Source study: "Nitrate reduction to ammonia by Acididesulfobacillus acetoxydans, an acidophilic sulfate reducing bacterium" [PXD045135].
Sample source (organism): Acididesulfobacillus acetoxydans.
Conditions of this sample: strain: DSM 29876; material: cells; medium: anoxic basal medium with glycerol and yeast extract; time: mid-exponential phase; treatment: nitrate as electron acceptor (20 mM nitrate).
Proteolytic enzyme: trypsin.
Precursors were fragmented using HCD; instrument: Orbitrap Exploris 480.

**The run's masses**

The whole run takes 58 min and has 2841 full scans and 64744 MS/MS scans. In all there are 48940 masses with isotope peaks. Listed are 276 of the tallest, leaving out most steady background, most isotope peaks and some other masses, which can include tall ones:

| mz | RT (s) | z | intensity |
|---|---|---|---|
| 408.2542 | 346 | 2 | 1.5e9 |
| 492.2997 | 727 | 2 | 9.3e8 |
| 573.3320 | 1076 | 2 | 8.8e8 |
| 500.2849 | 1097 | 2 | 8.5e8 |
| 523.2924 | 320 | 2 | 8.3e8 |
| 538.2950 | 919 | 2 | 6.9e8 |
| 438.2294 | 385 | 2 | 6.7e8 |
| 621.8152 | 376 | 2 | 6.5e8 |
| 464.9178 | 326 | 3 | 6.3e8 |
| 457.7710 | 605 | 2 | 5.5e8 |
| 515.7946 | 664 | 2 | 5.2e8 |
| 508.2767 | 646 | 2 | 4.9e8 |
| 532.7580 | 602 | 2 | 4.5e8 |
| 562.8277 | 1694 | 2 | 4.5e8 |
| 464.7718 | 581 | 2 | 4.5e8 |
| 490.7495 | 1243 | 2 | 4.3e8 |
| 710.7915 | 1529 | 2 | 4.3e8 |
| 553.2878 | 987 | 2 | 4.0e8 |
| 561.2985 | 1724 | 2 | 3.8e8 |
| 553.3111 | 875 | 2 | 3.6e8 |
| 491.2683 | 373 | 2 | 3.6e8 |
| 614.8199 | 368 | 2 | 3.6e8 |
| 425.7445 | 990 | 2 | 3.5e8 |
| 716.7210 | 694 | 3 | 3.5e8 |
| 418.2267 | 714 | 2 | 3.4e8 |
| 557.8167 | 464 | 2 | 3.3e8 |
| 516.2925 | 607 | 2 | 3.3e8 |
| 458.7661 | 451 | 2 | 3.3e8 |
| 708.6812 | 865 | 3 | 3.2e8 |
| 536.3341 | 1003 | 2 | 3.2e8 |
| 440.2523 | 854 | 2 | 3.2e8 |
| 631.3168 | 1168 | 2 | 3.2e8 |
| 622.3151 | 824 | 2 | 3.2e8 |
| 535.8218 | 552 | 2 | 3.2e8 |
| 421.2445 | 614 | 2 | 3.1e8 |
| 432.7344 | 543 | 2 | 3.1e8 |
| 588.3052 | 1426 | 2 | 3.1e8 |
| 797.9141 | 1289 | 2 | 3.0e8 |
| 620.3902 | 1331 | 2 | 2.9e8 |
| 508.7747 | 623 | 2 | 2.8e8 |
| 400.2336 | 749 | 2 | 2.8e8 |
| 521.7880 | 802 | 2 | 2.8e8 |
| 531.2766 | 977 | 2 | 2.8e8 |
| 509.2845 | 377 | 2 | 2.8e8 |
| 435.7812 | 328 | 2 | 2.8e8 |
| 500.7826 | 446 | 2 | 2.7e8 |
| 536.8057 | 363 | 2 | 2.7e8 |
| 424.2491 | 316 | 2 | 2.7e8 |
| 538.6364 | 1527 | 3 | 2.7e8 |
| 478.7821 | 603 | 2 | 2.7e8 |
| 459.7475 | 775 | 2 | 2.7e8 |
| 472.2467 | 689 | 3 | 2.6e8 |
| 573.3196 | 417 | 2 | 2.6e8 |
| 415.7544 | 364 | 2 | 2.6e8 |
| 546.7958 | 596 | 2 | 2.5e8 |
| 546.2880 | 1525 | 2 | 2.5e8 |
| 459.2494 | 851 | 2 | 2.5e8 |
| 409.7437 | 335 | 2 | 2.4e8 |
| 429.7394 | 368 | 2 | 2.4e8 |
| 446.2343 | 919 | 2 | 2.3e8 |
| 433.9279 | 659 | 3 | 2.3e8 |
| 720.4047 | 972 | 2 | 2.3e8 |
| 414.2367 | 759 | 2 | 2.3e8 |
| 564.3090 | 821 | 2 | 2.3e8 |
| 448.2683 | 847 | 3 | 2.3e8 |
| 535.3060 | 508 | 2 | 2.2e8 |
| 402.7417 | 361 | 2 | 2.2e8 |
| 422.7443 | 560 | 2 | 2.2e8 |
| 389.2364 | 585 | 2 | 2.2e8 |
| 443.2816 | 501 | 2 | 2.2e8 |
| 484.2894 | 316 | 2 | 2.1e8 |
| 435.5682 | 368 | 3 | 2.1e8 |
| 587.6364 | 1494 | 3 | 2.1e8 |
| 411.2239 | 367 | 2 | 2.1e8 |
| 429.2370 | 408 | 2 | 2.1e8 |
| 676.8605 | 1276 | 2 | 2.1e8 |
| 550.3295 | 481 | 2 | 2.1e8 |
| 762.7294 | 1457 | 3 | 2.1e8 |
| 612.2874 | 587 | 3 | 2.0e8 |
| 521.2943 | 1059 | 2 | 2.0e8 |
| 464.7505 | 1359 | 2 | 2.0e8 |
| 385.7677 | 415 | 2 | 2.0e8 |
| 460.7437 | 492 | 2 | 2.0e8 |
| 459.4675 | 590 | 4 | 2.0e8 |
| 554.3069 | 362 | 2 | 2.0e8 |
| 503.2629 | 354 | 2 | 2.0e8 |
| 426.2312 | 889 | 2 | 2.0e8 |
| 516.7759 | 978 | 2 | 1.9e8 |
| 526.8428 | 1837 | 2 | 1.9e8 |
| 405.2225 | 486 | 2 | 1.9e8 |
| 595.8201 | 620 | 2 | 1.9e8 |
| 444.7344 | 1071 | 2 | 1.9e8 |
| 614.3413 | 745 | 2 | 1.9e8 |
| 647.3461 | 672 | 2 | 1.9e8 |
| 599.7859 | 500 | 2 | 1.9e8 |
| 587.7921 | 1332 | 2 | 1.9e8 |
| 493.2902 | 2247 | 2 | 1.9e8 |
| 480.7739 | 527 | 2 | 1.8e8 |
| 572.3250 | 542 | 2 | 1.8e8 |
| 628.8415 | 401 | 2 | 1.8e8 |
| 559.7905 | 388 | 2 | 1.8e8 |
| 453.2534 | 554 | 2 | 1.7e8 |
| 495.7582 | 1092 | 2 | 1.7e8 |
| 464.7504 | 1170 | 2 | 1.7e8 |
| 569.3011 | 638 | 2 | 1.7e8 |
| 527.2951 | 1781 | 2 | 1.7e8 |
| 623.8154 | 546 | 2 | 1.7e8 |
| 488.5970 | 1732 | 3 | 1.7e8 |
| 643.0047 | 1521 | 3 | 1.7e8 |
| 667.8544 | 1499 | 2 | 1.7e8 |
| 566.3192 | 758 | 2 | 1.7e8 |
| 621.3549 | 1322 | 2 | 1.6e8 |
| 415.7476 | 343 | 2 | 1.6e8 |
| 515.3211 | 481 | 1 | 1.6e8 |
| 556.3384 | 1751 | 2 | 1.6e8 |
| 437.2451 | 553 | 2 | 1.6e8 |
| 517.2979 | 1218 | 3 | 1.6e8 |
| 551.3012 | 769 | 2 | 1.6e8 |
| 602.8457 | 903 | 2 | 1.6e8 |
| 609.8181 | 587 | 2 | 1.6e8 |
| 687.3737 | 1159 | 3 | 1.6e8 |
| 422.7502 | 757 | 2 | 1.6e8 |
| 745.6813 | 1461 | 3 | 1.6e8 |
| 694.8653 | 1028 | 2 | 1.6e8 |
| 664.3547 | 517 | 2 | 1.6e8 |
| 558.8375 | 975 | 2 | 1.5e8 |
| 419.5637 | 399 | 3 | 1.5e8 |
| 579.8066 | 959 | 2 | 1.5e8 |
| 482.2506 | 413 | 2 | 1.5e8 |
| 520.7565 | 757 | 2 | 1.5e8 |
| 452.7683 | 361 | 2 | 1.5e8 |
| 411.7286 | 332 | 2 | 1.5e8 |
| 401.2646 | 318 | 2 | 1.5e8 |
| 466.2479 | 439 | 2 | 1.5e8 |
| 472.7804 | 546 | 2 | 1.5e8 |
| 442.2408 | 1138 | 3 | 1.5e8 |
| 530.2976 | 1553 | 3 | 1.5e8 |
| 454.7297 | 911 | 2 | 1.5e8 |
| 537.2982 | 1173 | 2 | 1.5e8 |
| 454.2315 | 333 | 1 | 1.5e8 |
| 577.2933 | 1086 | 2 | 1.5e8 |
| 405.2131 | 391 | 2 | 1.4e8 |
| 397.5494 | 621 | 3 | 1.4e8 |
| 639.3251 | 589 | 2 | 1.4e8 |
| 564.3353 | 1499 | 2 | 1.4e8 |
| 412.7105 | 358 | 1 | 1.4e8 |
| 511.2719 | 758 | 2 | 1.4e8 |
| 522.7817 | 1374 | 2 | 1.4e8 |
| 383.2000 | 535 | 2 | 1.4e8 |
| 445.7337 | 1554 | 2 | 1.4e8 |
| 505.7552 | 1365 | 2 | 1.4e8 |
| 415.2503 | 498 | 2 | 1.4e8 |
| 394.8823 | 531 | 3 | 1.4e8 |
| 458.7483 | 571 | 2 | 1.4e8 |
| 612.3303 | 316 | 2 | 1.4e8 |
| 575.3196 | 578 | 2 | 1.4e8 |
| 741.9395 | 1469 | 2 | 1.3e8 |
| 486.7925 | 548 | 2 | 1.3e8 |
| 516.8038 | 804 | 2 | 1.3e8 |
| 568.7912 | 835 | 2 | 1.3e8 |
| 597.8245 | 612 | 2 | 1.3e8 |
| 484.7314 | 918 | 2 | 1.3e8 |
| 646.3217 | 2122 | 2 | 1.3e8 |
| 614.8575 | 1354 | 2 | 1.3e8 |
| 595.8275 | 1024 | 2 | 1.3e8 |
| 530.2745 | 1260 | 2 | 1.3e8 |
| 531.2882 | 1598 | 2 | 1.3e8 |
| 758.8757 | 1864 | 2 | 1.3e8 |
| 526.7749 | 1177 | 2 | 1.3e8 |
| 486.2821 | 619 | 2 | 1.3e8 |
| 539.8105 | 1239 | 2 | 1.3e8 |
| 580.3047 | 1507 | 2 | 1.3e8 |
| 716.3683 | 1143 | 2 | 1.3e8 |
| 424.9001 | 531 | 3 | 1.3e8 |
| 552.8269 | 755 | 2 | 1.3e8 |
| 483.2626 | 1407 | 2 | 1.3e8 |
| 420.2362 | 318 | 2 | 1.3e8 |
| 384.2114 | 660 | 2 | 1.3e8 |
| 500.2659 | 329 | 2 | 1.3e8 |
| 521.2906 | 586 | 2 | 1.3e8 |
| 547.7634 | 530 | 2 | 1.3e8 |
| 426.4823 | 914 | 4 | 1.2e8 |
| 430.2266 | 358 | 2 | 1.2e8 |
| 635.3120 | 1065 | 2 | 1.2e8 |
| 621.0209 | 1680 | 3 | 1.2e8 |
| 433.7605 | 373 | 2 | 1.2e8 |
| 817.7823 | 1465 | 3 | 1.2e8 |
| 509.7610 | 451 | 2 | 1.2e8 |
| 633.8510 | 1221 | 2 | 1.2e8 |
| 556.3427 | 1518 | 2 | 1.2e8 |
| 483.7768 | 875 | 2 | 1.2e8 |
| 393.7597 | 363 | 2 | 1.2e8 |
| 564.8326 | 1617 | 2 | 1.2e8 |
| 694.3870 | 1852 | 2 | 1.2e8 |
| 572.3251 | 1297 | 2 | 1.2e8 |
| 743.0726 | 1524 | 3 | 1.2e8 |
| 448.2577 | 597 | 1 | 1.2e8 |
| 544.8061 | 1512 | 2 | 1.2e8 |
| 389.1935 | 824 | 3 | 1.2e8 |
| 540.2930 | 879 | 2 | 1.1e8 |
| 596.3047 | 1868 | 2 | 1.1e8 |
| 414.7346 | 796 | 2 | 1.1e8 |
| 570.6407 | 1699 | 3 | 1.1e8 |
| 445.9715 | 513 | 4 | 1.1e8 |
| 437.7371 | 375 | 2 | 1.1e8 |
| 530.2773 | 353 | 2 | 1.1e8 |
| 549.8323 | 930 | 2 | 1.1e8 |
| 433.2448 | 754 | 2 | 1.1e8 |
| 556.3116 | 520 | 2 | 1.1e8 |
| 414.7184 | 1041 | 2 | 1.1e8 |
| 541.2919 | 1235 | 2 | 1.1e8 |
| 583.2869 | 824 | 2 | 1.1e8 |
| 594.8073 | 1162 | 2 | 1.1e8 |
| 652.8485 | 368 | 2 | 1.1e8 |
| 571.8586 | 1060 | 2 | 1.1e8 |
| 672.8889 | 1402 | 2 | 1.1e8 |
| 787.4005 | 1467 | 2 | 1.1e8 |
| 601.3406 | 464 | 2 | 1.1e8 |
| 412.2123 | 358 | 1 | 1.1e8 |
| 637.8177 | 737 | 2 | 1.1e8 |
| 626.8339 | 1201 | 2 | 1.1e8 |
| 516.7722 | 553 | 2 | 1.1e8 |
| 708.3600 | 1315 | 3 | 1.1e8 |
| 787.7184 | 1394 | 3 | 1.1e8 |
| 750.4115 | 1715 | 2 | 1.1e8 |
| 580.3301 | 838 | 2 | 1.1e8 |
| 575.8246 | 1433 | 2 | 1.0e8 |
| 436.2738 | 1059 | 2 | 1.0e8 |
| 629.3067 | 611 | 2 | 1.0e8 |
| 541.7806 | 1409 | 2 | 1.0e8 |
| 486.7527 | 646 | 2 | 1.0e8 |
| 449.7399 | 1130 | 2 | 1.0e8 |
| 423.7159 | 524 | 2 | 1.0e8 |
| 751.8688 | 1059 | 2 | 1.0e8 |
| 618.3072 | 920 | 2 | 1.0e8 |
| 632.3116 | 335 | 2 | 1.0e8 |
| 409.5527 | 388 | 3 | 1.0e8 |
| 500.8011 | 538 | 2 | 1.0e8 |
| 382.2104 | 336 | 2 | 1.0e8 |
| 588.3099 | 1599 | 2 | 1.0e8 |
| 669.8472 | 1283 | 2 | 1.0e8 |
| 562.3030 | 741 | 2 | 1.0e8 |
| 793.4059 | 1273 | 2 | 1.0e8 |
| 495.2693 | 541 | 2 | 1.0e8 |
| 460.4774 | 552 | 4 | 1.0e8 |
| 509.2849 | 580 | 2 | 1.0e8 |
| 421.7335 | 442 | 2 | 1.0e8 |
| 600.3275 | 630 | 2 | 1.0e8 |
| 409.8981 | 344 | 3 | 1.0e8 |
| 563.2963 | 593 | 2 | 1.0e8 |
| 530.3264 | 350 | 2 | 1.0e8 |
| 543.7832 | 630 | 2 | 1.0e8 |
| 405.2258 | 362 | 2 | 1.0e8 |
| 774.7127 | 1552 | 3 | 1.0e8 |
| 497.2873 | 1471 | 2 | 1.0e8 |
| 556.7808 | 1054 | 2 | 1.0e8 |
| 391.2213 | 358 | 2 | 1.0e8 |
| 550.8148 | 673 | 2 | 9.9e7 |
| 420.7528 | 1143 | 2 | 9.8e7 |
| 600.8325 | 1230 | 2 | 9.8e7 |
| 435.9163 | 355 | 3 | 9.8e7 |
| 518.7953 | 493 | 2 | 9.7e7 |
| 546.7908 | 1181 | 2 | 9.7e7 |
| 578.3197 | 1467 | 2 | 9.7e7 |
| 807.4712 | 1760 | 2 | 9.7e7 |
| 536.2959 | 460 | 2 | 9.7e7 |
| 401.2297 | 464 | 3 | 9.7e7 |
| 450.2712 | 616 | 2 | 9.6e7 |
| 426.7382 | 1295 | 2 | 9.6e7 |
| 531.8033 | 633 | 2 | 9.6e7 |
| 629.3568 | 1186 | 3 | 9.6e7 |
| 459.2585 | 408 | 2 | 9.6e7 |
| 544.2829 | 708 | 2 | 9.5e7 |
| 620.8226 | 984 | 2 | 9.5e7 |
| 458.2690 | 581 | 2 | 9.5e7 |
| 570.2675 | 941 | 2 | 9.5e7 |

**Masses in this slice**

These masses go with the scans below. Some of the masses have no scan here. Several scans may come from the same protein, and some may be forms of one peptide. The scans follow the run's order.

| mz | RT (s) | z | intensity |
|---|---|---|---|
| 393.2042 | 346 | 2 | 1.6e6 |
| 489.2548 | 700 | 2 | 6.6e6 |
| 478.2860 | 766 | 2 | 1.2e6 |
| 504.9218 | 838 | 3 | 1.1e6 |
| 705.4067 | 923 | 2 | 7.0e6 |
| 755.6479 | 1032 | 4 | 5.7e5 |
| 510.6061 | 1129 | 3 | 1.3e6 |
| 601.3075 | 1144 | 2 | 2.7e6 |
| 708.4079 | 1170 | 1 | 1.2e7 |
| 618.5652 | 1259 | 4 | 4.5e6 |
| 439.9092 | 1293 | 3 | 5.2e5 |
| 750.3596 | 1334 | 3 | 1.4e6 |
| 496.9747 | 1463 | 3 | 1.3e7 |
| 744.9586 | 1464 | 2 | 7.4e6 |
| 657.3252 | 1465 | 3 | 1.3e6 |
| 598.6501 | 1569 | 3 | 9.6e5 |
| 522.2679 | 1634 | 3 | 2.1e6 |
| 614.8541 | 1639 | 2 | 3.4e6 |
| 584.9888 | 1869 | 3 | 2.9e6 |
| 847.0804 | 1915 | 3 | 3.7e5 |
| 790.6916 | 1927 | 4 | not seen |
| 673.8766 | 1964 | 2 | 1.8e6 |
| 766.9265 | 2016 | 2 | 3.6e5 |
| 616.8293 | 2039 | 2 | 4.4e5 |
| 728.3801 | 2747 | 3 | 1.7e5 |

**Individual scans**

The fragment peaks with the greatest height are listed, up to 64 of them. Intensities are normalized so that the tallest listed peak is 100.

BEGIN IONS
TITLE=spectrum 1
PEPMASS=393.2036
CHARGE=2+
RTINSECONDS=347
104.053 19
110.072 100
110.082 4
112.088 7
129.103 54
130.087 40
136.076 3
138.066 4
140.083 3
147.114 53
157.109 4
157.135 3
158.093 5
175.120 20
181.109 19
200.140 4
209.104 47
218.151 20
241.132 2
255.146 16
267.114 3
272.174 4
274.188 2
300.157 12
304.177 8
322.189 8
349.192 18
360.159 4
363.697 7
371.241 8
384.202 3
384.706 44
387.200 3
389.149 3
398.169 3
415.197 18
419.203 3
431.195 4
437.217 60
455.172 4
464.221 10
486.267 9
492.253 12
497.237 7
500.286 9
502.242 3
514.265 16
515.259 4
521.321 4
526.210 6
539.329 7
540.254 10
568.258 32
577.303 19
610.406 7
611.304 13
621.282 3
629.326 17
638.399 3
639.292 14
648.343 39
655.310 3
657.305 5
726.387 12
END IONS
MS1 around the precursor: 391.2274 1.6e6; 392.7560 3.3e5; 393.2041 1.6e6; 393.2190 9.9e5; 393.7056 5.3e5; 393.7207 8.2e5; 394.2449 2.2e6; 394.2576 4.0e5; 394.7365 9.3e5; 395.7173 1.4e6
Proposed sequence: HAIDMAK
Reliability: 99%
Fragment ions: 110.072: imm(H) | 437.217: b4 | 129.103: y1-H2O | 147.114: y1 | 209.104: b2 | 130.087: y1-NH3 | 648.343: y6 | 568.258: b5 | 218.151: y2 | 181.109: a2 | 104.053: imm(M) | 577.303: y5 | 349.192: y3 | 639.292: b6 | 611.304: a6 | 300.157: internal-AID | 464.221: y4 | 322.189: b3 | 304.177: b3-H2O | 200.140: y2-H2O | 360.159: internal-IDM | 431.195: internal-AIDM | 384.202: precursor-H2O 2+ | 419.203: b4-H2O | 621.282: b6-H2O

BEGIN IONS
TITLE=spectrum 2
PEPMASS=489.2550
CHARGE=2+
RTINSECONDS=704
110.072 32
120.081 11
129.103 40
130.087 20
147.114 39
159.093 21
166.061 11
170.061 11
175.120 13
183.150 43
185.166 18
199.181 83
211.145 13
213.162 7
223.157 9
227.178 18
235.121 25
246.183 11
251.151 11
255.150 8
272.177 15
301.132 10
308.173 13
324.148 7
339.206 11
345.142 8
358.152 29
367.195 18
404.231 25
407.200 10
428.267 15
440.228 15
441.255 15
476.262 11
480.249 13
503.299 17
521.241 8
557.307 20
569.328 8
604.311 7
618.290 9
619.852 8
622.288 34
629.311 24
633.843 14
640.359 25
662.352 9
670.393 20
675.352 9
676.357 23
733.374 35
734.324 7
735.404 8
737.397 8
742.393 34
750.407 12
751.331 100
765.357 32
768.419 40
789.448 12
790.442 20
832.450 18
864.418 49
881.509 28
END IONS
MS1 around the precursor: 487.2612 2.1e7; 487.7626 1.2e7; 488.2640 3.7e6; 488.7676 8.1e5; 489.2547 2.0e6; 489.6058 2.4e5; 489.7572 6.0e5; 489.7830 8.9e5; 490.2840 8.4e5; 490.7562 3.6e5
Proposed sequence: LLETNMEK
Reliability: 99%
Fragment ions: 751.331: y6 | 199.181: a2 | 864.418: y7 | 129.103: y1-H2O | 147.114: y1 | 622.288: y5 | 130.087: y1-NH3 | 227.178: b2 | 480.249: precursor-H2O 2+ | 407.200: y3 | 345.142: internal-ETN | 521.241: y4

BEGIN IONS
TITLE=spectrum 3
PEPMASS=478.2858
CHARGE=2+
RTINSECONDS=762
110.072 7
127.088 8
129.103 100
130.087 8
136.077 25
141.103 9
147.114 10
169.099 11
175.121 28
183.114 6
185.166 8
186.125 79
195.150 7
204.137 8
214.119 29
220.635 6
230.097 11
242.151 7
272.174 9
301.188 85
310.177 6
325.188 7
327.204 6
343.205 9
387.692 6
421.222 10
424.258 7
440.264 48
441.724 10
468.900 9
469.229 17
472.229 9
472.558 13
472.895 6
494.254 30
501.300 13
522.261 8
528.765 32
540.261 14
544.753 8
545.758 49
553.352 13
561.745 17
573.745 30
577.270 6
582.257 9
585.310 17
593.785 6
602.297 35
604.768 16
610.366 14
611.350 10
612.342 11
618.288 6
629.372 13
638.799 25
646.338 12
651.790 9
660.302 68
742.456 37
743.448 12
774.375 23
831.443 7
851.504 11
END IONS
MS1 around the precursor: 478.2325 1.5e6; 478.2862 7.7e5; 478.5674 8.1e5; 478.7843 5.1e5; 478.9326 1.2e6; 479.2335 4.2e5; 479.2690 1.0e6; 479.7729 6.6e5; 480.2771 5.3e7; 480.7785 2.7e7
Proposed sequence: NVLQTVPGK
Reliability: 99%
Fragment ions: 129.103: y1-H2O | 301.188: y3 | 186.125: a2 | 742.456: y7 | 214.119: b2 | 629.372: y6 | 501.300: y5 | 612.342: y6-NH3 | 147.114: y1 | 611.350: y6-H2O | 204.137: y2 | 130.087: y1-NH3 | 242.151: y5-H2O 2+ | 327.204: b3 | 310.177: b3-NH3

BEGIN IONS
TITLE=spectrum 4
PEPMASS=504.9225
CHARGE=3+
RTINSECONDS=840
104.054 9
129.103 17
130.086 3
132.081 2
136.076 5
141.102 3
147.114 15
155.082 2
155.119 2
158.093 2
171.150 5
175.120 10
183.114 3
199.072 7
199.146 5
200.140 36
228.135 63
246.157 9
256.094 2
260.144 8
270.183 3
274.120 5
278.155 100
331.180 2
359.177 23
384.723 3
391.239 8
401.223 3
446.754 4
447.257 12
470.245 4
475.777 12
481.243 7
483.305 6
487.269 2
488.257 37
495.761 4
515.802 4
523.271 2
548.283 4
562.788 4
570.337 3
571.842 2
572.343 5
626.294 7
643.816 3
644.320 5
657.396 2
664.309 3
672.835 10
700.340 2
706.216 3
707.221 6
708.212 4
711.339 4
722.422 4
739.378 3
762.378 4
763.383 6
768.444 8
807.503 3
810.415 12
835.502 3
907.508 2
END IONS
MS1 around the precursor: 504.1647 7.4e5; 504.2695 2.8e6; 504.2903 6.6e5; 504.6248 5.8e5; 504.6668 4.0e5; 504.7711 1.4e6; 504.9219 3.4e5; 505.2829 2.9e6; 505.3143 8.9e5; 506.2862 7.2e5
Proposed sequence: APGYGLDKYSQSAR
Reliability: 90%
Fragment ions: 175.120: y1 | 672.835: y12 2+ | 246.157: y2 | 481.243: y13 3+ | 644.320: y11 2+ | 136.076: imm(Y) | 548.283: y5 | 562.788: y10 2+ | 711.339: y6 | 141.102: a2 | 664.309: y12-NH3 2+ | 158.093: y1-NH3
Probably co-isolated: VVALSGGYSR, charge 2, m/z 504.78; its peaks: 199.146: b2 | 270.183: b3 | 626.294: y6 | 739.378: y7 | 810.415: y8

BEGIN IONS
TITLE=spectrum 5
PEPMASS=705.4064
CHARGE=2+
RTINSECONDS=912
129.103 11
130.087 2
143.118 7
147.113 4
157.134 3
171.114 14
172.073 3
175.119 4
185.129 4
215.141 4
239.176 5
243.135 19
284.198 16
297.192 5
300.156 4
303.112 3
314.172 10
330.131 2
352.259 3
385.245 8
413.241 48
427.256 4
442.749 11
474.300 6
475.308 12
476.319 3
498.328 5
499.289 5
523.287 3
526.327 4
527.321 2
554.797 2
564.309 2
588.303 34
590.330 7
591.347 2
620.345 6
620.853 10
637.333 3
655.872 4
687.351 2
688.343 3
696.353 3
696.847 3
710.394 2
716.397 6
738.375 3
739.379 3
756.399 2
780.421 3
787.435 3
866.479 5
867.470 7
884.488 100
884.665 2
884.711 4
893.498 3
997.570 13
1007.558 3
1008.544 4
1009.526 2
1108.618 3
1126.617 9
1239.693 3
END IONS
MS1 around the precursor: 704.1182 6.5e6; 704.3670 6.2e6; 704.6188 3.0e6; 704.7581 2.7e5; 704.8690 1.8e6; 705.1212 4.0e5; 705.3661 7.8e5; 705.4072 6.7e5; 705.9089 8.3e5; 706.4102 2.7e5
Proposed sequence: VAIEIPAKPENTK
Reliability: 99%
Fragment ions: 884.488: y8 | 413.241: b4 | 588.303: y5 | 243.135: internal-IE | 284.198: b3 | 171.114: b2 | 997.570: y9 | 442.749: y8 2+ | 129.103: y1-H2O | 314.172: internal-AIE | 1126.617: y10 | 385.245: a4 | 143.118: a2 | 716.397: y6 | 499.289: y9 2+ | 866.479: y8-H2O | 297.192: internal-PAK | 498.328: a5 | 526.327: b5 | 427.256: internal-AIEI | 147.113: y1 | 215.141: internal-IE-CO | 185.129: internal-AI | 655.872: y12 2+ | 787.435: y7 | 637.333: internal-PAKPEN | 1239.693: y11 | 157.134: internal-AI-CO | 523.287: internal-PAKPE | 130.087: y1-NH3

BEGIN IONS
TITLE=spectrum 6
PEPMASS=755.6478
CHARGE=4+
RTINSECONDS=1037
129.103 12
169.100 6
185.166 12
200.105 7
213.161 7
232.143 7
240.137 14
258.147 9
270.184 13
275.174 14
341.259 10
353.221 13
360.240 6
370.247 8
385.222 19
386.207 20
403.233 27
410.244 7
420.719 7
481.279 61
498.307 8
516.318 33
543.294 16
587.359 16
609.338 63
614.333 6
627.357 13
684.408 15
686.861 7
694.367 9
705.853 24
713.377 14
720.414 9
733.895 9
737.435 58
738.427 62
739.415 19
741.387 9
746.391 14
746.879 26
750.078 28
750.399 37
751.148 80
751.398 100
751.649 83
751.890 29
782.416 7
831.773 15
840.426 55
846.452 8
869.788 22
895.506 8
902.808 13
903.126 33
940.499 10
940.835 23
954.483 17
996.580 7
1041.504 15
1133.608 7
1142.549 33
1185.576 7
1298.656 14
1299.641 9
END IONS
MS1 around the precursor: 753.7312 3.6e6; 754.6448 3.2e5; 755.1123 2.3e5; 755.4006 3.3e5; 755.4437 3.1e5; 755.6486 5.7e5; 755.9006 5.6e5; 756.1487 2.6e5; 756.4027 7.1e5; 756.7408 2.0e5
Proposed sequence: unassigned

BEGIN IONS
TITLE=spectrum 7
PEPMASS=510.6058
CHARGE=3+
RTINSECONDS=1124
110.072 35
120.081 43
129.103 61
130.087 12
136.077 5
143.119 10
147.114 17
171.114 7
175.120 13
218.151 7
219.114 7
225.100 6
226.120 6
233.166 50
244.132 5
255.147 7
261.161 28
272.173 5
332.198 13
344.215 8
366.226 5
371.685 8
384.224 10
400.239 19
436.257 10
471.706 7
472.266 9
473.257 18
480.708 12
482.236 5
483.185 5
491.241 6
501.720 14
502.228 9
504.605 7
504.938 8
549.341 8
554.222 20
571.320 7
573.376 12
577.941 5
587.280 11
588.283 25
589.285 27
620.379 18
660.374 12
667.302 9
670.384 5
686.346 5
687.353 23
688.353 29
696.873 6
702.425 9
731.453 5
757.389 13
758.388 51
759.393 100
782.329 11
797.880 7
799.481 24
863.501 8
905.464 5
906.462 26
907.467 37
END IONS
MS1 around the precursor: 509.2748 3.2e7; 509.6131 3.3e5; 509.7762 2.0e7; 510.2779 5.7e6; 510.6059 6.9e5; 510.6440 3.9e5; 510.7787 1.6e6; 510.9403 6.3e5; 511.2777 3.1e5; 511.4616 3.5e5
Proposed sequence: HSEEAIDKAIFAAK
Reliability: 99%
Fragment ions: 129.103: y1-H2O | 120.081: imm(F) | 110.072: imm(H) | 688.353: y13-NH3 2+ | 554.222: b5 | 620.379: y6 | 147.114: y1 | 130.087: y1-NH3 | 782.329: b7 | 436.257: y4 | 667.302: b6 | 863.501: y8 | 549.341: y5 | 504.938: precursor-H2O 3+ 13C | 504.605: precursor-H2O 3+ | 218.151: y2 | 696.873: y13 2+ | 225.100: b2 | 491.241: b9 2+ | 482.236: b9-H2O 2+ | 483.185: b4 | 731.453: y7-NH3 | 366.226: y7-NH3 2+
Probably co-isolated: IFAVDEAPR, charge 2, m/z 509.27; its peaks: 175.120: y1 | 261.161: b2 | 272.173: y2 | 332.198: b3 | 587.280: y5 | 686.346: y6 | 757.389: y7

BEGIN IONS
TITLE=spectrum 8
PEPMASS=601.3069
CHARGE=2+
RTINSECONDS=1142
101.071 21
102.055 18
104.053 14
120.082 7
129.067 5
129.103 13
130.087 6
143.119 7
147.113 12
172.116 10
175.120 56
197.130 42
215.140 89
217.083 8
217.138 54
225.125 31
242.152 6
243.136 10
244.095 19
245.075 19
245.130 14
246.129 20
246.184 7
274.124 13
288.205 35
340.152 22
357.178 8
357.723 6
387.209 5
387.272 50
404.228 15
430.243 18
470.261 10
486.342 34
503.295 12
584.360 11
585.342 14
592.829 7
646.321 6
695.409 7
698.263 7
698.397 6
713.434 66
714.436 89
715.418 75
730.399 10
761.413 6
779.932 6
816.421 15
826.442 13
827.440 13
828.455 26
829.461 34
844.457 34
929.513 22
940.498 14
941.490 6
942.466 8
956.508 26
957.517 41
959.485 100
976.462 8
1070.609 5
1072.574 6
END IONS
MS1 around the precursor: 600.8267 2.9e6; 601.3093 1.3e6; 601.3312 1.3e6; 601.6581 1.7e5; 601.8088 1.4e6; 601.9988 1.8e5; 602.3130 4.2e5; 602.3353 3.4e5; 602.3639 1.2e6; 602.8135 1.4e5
Proposed sequence: ELDENDVVIR
Reliability: 99%
Fragment ions: 959.485: y8 | 215.140: a2 | 715.418: y6 | 175.120: y1 | 387.272: y3 | 288.205: y2 | 486.342: y4 | 844.457: y7 | 225.125: b2-H2O | 340.152: b3-H2O | 244.095: internal-EN | 102.055: a1 | 827.440: y7-H2O 13C | 826.442: y7-H2O | 243.136: b2 | 942.466: y8-NH3 | 698.263: b6-H2O | 1072.574: y9

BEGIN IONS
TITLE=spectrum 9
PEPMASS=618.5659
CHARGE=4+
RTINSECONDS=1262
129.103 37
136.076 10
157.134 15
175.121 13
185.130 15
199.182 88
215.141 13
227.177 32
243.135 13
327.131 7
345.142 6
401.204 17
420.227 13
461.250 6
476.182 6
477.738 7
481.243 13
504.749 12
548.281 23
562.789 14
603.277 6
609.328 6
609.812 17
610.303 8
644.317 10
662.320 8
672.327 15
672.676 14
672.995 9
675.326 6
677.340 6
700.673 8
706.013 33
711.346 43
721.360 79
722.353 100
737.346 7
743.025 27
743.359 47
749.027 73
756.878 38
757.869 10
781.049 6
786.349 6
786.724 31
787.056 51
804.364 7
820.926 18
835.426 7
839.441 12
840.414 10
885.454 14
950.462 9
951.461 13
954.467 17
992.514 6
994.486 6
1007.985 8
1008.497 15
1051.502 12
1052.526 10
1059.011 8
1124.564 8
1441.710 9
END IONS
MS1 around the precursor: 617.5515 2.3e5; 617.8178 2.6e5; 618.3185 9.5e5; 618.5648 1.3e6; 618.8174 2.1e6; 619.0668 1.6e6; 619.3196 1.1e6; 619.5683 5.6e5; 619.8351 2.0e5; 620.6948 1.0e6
Against scan 4, the neutral mass is about 958.49 Da heavier. The peaks in common include scan 4's y1, y5, y6, y10 2+, y11 2+ and y13 3+.
Proposed sequence: LLETNMEKAPGYGLDKYSQSAR
Reliability: 99%
Fragment ions: 199.182: a2 | 721.360: y13 2+ | 749.027: y20 3+ | 787.056: y21 3+ 13C | 711.346: y6 | 756.878: y14 2+ | 706.013: y19 3+ | 227.177: b2 | 786.724: y21 3+ | 548.281: y5 | 820.926: y15 2+ | 954.467: y8 | 672.327: y18 3+ | 562.789: y10 2+ | 885.454: y16 2+ | 215.141: internal-LE-CO | 420.227: y7 2+ | 481.243: y13 3+ | 243.135: internal-LE | 175.121: y1 | 839.441: y7 | 136.076: imm(Y) | 644.317: y11 2+ | 1441.710: y13 | 1124.564: y10 | 1007.985: y18 2+ | 327.131: internal-ETN-H2O | 477.738: y8 2+ | 345.142: internal-ETN | 476.182: internal-ETNM | 461.250: y4 | 603.277: internal-PGYGLD

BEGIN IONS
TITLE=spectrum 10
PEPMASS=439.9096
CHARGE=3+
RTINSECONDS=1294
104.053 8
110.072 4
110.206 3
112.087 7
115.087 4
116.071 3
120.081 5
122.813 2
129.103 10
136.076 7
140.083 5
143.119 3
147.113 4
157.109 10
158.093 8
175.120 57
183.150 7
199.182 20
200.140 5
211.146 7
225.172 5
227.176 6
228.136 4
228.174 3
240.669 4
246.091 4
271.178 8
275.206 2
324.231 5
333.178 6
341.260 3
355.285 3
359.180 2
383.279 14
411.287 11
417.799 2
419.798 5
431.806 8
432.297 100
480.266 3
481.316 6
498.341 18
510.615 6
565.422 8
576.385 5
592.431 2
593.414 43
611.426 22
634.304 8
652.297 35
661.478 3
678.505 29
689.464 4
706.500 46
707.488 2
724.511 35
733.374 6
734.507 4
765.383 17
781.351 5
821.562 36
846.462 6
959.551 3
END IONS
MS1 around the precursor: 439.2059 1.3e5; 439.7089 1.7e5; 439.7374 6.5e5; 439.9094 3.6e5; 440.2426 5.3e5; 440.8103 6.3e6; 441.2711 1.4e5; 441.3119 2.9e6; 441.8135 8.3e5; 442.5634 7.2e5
Proposed sequence: MNILLVDDEKK
Reliability: 90%
Fragment ions: 129.103: y1-H2O | 104.053: imm(M) | 634.304: y5 | 733.374: y6 | 846.462: y7 | 147.113: y1 | 246.091: b2 | 959.551: y8 | 480.266: y8 2+ | 275.206: y2 | 359.180: b3

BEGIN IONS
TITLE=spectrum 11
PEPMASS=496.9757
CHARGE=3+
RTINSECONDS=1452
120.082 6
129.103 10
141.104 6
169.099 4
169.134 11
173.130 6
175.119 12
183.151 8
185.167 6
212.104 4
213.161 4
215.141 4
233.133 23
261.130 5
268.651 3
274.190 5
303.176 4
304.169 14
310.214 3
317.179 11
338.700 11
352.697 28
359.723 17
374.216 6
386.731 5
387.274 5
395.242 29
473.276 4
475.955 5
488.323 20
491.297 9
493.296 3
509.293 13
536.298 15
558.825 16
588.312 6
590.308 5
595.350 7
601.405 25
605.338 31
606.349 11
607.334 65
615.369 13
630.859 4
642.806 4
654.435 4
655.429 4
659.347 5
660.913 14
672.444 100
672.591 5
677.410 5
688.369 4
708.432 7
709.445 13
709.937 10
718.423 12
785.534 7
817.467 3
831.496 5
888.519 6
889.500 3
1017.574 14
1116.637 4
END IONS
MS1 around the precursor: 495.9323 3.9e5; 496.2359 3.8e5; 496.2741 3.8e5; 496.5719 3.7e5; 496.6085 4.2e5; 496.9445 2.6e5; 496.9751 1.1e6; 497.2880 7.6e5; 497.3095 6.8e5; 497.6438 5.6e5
Proposed sequence: APARPNPIALTLVR
Reliability: 99%
Fragment ions: 672.444: y6 | 607.334: b6 | 352.697: b7 2+ | 601.405: y5 | 488.323: y4 | 536.298: internal-PARPN | 660.913: y12 2+ | 304.169: b6 2+ | 709.445: y13 2+ | 175.119: y1 | 491.297: precursor-NH3 3+ | 785.534: y7 | 141.104: a2 | 185.167: internal-LV-CO | 888.519: b9 | 274.190: y2 | 590.308: b6-NH3 | 387.274: y3 | 213.161: internal-LV | 169.099: b2 | 212.104: internal-PN | 215.141: internal-LT | 655.429: y6-NH3 | 654.435: y6-H2O | 493.296: b5 | 817.467: b8

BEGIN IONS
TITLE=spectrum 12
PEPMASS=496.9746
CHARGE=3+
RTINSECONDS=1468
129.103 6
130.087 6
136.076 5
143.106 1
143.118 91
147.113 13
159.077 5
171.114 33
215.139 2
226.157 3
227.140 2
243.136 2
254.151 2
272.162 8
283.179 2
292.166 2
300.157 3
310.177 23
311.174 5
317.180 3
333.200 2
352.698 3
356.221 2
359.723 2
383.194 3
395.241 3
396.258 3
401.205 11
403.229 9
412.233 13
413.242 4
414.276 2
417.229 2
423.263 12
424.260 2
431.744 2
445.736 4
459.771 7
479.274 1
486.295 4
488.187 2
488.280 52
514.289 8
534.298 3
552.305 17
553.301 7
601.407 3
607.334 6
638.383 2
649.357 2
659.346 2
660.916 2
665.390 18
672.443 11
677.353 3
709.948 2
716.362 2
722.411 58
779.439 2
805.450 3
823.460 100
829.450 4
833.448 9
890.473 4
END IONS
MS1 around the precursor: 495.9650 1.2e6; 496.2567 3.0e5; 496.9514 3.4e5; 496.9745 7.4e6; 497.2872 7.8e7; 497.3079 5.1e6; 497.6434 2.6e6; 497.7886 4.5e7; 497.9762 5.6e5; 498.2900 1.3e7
Same precursor as scan 11 and at about the same time. The peaks in common include scan 11's b6, b7 2+, y5, y6 and y12 2+.
Proposed sequence: APARPNPIALTLVR
Reliability: 90%
Fragment ions: 672.443: y6 | 607.334: b6 | 601.407: y5 | 352.698: b7 2+ | 660.916: y12 2+
Probably co-isolated: GLTGLEIYK, charge 2, m/z 497.29; its peaks: 147.113: y1 | 171.114: b2 | 272.162: b3 | 310.177: y2 | 423.263: y3 | 552.305: y4 | 665.390: y5 | 722.411: y6 | 823.460: y7

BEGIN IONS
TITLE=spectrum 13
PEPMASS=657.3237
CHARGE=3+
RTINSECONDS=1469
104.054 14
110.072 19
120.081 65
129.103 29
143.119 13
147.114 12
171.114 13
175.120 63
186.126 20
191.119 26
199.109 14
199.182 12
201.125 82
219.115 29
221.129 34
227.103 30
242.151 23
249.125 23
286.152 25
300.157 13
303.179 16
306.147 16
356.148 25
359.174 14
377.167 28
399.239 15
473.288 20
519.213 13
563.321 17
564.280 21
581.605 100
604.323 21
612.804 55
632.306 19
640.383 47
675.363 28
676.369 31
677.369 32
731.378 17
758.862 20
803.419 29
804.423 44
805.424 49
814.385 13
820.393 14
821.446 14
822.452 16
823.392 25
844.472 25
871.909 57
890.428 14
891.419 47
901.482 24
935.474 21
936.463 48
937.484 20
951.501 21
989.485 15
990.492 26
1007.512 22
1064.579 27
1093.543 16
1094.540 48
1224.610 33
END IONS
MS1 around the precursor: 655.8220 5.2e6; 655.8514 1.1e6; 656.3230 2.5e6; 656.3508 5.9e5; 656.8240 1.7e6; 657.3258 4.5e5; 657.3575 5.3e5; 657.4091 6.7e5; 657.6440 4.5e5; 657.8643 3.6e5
Proposed sequence: no confident match

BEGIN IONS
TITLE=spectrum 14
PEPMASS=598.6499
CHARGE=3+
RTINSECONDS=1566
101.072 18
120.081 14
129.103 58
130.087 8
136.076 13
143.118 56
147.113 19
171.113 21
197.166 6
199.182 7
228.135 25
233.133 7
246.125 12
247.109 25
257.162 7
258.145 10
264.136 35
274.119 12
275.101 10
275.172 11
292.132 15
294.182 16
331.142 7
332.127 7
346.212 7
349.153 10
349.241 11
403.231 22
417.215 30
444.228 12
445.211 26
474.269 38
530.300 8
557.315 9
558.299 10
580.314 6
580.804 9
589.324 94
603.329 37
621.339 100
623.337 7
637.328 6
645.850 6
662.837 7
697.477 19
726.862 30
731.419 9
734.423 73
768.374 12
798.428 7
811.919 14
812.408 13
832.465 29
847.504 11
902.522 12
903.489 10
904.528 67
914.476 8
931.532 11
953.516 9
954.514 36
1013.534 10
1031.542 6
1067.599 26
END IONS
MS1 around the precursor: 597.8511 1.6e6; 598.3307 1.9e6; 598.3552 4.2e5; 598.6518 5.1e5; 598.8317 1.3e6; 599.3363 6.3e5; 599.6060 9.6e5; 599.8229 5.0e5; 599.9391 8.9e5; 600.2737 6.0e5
Proposed sequence: GLGLGADDYVTKPFSPR at M+1
Reliability: 99%
Fragment ions: 143.118: a2 | 603.329: y5 | 726.862: y13 2+ | 832.465: y7 | 228.135: b3 | 171.113: b2 | 120.081: imm(F) | 811.919: y15 2+ | 136.076: imm(Y) | 931.532: y8 | 731.419: y6 | 662.837: y11 2+

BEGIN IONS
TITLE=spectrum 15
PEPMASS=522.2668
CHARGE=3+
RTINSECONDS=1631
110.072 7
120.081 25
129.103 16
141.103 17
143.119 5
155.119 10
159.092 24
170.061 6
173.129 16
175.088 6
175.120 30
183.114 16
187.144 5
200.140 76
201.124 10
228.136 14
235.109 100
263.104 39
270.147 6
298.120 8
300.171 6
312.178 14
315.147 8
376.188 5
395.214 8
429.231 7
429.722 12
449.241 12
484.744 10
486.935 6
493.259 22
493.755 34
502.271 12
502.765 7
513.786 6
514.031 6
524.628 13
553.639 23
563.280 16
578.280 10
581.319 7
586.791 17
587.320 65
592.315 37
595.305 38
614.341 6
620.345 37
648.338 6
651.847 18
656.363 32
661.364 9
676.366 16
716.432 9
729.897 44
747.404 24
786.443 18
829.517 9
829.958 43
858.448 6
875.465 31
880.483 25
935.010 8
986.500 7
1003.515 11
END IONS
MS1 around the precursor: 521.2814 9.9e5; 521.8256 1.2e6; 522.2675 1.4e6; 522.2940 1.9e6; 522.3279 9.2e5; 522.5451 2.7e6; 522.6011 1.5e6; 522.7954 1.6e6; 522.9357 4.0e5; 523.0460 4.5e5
Proposed sequence: DFLWQQALNHHR
Reliability: 99%
Fragment ions: 235.109: a2 | 200.140: internal-LN-CO | 263.104: b2 | 595.305: y9 2+ | 493.755: y8-NH3 2+ | 875.465: y7 | 175.120: y1 | 120.081: imm(F) | 159.092: imm(W) | 747.404: y6 | 651.847: y10 2+ | 586.791: y9-NH3 2+ | 676.366: y5 | 563.280: y4 | 228.136: internal-LN | 312.178: y2 | 449.241: y3 | 502.271: y8 2+ | 429.722: y7-NH3 2+ | 1003.515: y8 | 315.147: internal-WQ | 110.072: imm(H) | 986.500: y8-NH3 | 300.171: internal-LW | 376.188: b3

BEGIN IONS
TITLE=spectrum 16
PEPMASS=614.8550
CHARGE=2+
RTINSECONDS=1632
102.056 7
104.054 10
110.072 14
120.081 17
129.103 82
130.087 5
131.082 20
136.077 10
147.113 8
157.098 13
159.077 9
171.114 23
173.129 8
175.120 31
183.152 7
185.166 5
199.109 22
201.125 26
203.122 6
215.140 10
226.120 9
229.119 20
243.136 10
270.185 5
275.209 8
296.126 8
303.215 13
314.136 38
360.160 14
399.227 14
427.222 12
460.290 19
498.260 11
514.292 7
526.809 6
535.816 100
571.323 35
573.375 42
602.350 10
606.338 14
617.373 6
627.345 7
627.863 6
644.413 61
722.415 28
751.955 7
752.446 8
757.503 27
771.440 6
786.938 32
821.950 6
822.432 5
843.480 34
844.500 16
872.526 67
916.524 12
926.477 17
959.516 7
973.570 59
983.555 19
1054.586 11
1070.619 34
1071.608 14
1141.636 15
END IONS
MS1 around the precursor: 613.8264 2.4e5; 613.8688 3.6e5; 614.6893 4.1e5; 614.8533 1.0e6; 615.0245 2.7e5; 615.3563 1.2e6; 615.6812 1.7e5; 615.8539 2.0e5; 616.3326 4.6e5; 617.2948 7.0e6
Proposed sequence: SAPTDLALTLAR
Reliability: 99%
Fragment ions: 535.816: y10 2+ | 872.526: y8 | 644.413: y6 | 973.570: y9 | 573.375: y5 | 314.136: internal-PTD | 1070.619: y10 | 175.120: y1 | 757.503: y7 | 201.125: internal-DL-CO | 171.114: internal-PT-CO | 199.109: internal-PT | 229.119: internal-DL | 131.082: a2 | 460.290: y4 | 983.555: b10 | 606.338: precursor-NH3 2+ | 427.222: internal-PTDL | 498.260: internal-PTDLA | 1054.586: b11 | 215.140: internal-LT | 159.077: b2 | 296.126: internal-PTD-H2O | 526.809: y10-H2O 2+

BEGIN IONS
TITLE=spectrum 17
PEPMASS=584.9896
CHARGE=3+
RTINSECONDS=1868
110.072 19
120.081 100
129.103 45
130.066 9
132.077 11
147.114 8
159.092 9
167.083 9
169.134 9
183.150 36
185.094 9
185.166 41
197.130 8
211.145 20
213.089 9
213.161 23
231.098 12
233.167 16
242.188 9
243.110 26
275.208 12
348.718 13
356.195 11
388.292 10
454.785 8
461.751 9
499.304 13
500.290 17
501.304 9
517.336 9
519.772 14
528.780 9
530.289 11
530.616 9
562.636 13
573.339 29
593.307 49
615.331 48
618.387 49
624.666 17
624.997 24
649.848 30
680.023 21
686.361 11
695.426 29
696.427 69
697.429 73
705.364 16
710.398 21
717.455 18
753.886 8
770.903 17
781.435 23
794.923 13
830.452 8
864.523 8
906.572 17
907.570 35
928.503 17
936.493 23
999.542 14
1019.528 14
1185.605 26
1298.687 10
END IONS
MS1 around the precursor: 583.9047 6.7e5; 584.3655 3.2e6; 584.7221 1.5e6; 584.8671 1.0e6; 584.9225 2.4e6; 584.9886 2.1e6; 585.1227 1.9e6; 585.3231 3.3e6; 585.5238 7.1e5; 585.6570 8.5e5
Proposed sequence: VLNQLGEAFAHGVLRE
Reliability: 99%
Fragment ions: 120.081: imm(F) | 593.307: y11 2+ | 185.166: a2 | 649.848: y12 2+ | 573.339: y5 | 1185.605: y11 | 213.161: b2 | 781.435: y7 | 710.398: y6 | 110.072: imm(H) | 770.903: y14 2+ | 928.503: y8 | 705.364: y13-NH3 2+ | 999.542: y9 | 356.195: internal-LNQ | 1298.687: y12

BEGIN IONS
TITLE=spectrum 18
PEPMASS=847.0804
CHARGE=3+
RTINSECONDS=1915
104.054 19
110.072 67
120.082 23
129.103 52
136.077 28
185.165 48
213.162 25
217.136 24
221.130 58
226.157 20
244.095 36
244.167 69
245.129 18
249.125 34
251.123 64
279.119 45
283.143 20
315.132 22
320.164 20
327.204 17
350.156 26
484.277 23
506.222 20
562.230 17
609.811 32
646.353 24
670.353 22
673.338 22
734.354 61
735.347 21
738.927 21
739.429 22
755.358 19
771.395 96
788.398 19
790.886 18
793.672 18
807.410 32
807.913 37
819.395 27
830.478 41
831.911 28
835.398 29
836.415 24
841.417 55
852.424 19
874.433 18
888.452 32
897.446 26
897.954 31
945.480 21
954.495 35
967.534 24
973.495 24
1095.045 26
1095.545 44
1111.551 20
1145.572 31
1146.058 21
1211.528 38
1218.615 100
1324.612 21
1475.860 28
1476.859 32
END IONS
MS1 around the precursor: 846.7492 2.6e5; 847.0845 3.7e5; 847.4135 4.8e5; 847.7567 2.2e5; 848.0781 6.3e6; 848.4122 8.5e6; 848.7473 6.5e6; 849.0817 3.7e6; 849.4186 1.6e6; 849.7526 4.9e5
Proposed sequence: not identified

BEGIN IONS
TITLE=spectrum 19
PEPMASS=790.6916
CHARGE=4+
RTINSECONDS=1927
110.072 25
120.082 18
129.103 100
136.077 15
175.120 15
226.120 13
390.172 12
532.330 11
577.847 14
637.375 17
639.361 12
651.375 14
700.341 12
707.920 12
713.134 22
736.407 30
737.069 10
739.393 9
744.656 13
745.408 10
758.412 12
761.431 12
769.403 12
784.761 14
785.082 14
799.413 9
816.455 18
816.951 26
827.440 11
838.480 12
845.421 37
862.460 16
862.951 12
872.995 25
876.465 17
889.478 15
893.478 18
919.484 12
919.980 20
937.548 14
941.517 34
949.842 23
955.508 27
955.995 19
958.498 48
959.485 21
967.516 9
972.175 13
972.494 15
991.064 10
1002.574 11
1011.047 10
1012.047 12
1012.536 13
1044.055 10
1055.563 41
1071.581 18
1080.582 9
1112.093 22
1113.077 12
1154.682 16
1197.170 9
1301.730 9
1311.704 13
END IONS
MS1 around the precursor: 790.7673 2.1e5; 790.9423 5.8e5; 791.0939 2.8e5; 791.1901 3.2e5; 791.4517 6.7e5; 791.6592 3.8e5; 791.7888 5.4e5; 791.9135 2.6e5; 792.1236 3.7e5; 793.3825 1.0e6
Proposed sequence: LAKPQASAAVISLADAHAYAAHLQTQPLFR
Reliability: 99%
Fragment ions: 1055.563: y19 2+ | 955.508: y17 2+ | 110.072: imm(H) | 949.842: y27 3+ | 1112.093: y20 2+ | 919.980: y16 2+ | 120.082: imm(F) | 862.460: y15 2+ | 175.120: y1 | 136.077: imm(Y) | 889.478: y7 | 937.548: b10 | 744.656: y28 4+ | 1311.704: y25 2+ | 1012.047: y18 2+ | 838.480: b9 | 761.431: y6 | 758.412: y13 2+ | 1002.574: y8 | 532.330: y4 | 1011.047: b21 2+ | 745.408: b16-H2O 2+ | 1197.170: y22 2+
Probably co-isolated: LKLVKEDSAGLFIIDNELAQR, charge 3, m/z 791.45; its peaks: 845.421: y7 | 958.498: y8 | 1071.581: y9 | 1154.682: b11

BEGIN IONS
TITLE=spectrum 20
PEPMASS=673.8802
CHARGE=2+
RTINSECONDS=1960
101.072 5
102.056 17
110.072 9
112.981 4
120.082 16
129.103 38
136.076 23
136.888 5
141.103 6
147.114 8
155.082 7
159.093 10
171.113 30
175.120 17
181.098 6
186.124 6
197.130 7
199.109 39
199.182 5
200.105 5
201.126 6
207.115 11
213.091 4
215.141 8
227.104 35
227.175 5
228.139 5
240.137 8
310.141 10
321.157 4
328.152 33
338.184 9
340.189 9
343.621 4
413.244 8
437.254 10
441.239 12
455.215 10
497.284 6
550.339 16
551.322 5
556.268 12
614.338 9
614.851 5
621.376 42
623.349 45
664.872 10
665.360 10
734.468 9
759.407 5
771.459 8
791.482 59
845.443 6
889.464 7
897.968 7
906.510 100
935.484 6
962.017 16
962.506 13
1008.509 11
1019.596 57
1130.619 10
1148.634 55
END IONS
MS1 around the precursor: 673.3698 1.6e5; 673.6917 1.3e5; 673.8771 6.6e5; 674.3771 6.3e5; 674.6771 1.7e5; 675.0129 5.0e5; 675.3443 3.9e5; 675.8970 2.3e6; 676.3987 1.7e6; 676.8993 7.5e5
Proposed sequence: TPELDGLALVYR
Reliability: 90%
Fragment ions: 906.510: y8 | 791.482: y7 | 1019.596: y9 | 1148.634: y10 | 623.349: y11 2+ | 621.376: y5 | 199.109: b2 | 227.104: internal-PE | 328.152: b3 | 171.113: a2 | 136.076: imm(Y) | 175.120: y1 | 102.056: imm(E) | 550.339: y4 | 556.268: b5 | 441.239: b4 | 665.360: precursor-NH3 2+ | 455.215: internal-PELD | 310.141: b3-H2O | 1130.619: y10-H2O | 664.872: precursor-H2O 2+ | 437.254: y3 | 614.338: y11-H2O 2+ | 734.468: y6 | 338.184: y2 | 340.189: internal-PEL | 413.244: a4 | 181.098: b2-H2O | 321.157: y2-NH3

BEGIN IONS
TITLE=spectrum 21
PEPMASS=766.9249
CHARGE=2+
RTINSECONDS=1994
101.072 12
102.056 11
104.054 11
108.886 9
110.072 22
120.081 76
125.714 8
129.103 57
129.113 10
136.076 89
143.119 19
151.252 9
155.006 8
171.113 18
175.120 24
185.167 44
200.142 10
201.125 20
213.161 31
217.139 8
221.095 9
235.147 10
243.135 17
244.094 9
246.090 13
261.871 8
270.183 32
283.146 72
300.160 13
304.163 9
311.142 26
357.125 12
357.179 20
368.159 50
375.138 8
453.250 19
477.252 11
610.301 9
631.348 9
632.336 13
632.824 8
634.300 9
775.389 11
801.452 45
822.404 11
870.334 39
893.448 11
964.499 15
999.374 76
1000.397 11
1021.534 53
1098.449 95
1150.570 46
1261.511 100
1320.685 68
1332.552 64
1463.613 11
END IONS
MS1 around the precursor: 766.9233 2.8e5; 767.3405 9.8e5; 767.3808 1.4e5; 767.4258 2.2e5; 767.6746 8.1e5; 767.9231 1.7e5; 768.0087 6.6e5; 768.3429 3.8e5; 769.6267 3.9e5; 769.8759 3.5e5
Proposed sequence: IVGLEGYGLEVVER
Reliability: 99%
Fragment ions: 136.076: imm(Y) | 1320.685: y12 | 1021.534: y9 | 1150.570: y10 | 801.452: y7 | 185.167: a2 | 270.183: b3 | 213.161: b2 | 175.120: y1 | 357.179: internal-GLEG | 632.336: y11 2+ | 102.056: imm(E) | 129.113: imm(R) | 304.163: y2 | 631.348: y5

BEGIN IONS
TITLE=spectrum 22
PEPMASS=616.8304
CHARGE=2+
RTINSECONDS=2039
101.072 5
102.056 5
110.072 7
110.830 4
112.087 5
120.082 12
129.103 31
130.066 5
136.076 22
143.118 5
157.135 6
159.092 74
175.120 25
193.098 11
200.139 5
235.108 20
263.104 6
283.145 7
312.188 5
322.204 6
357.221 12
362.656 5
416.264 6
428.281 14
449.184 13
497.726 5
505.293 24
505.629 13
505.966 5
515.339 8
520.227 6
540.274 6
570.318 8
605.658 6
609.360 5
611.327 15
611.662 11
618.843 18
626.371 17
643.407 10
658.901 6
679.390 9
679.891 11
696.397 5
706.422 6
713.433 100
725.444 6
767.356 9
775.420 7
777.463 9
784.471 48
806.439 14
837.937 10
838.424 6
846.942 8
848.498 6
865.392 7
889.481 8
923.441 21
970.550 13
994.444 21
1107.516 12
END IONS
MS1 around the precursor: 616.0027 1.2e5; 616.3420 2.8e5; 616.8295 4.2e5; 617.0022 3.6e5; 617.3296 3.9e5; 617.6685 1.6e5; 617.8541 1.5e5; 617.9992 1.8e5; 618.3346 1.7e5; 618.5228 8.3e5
Proposed sequence: DFWAPTLINR
Reliability: 99%
Fragment ions: 713.433: y6 | 159.092: imm(W) | 784.471: y7 | 175.120: y1 | 235.108: a2 | 449.184: b3 | 970.550: y8 | 120.082: imm(F) | 357.221: y6 2+ | 263.104: b2 | 520.227: b4 | 112.087: imm(R-NH3)

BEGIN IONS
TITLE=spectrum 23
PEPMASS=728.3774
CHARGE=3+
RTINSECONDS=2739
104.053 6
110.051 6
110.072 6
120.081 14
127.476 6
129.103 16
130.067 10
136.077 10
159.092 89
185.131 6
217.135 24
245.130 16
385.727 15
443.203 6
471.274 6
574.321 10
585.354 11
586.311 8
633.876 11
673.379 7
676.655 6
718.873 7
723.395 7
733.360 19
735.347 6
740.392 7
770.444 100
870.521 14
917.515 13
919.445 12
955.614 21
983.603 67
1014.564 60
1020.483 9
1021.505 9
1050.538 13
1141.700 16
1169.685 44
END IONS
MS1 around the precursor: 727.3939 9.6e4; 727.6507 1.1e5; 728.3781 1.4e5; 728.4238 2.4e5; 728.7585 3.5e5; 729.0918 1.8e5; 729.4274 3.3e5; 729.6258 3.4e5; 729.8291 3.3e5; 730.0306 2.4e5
Proposed sequence: IGENSHLWLLTWFDQAPR
Reliability: 90%
Fragment ions: 159.092: imm(W) | 733.360: y6 | 120.081: imm(F) | 1050.538: b9 | 919.445: y7 | 1020.483: y8 | 471.274: y4 | 110.072: imm(H)
Probably co-isolated: VGLFRPISLWPFPVEGLQK, charge 3, m/z 728.42; its peaks: 574.321: y5 | 770.444: y7 | 870.521: b8 | 917.515: y8 | 983.603: b9 | 1014.564: y9 | 1169.685: b10

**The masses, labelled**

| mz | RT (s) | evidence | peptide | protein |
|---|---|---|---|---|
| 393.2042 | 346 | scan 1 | HAIDMAK | Threonine aldolase (A0A8S0W994) |
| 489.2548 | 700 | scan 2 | LLETNMEK | Threonine aldolase (A0A8S0W994) |
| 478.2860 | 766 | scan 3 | NVLQTVPGK | FmdE, Molybdenum formylmethanofuran dehydrogenase operon (A0A8S0VVQ2) |
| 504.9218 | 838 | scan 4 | APGYGLDKYSQSAR | Threonine aldolase (A0A8S0W994) |
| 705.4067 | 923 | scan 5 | VAIEIPAKPENTK | ribBA |
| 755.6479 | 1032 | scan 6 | unknown | - |
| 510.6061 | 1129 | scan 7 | HSEEAIDKAIFAAK | Trimethylamine methyltransferase MttB (A0A8S0VWA2) |
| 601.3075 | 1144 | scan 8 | ELDENDVVIR | Isoprenyl transferase (A0A8S0X6I5) |
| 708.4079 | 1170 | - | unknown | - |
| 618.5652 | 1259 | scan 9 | LLETNMEKAPGYGLDKYSQSAR | Threonine aldolase (A0A8S0W994) |
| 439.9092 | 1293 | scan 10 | MNILLVDDEKK | Stage 0 sporulation protein A homolog (A0A8S0WF36) |
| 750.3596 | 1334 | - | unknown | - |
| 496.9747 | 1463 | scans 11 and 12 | APARPNPIALTLVR | FmdE, Molybdenum formylmethanofuran dehydrogenase operon (A0A8S0VVQ2) |
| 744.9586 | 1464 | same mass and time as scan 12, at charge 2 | APARPNPIALTLVR | FmdE, Molybdenum formylmethanofuran dehydrogenase operon (A0A8S0VVQ2) |
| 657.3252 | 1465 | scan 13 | unknown | - |
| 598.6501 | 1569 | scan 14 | GLGLGADDYVTKPFSPR at M+1 | Stage 0 sporulation protein A homolog (A0A8S0WF36) |
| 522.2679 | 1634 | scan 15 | DFLWQQALNHHR | FmdE, Molybdenum formylmethanofuran dehydrogenase operon (A0A8S0VVQ2) |
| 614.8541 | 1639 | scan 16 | SAPTDLALTLAR | fdhD |
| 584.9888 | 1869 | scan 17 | VLNQLGEAFAHGVLRE | Metallo-beta-lactamase superfamily (A0A8S0W7X5) |
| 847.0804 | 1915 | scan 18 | unknown | - |
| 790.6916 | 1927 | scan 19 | LAKPQASAAVISLADAHAYAAHLQTQPLFR | fdhD |
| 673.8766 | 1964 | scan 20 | TPELDGLALVYR | Metallo-beta-lactamase superfamily (A0A8S0W7X5) |
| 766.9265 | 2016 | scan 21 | IVGLEGYGLEVVER | ribBA |
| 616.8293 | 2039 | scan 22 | DFWAPTLINR | Trimethylamine methyltransferase MttB (A0A8S0VWA2) |
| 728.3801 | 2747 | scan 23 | IGENSHLWLLTWFDQAPR | FmdE, Molybdenum formylmethanofuran dehydrogenase operon (A0A8S0VVQ2) |

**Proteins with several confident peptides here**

- Scans 1, 2, 4 and 9: 4 peptides of Threonine aldolase (DEACI_2812, A0A8S0W994). These scans cover residues 20-41 and 262-268 of its 341 residues.
- Scans 3, 11, 12, 15 and 23: 4 peptides of FmdE, Molybdenum formylmethanofuran dehydrogenase operon (DEACI_0589, A0A8S0VVQ2). These scans cover residues 59-85, 100-113 and 165-176 of its 287 residues.
- Scans 5 and 21: 2 peptides of Riboflavin biosynthesis protein RibBA (ribBA, A0A8S0WGE8). These scans cover residues 357-383 of its 400 residues.
- Scans 7 and 22: 2 peptides of Trimethylamine methyltransferase MttB (DEACI_1266, A0A8S0VWA2). These scans cover residues 220-233 and 424-433 of its 493 residues.
- Scans 10 and 14: 2 peptides of Stage 0 sporulation protein A homolog (DEACI_1295, A0A8S0WF36). These scans cover residues 1-11 and 89-105 of its 230 residues.
- Scans 16 and 19: 2 peptides of Sulfur carrier protein FdhD (fdhD, A0A8S0W2J8). These scans cover residues 119-148 and 222-233 of its 262 residues.
- Scans 17 and 20: 2 peptides of Metallo-beta-lactamase superfamily (DEACI_1903, A0A8S0W7X5). These scans cover residues 184-195 and 283-298 of its 298 residues.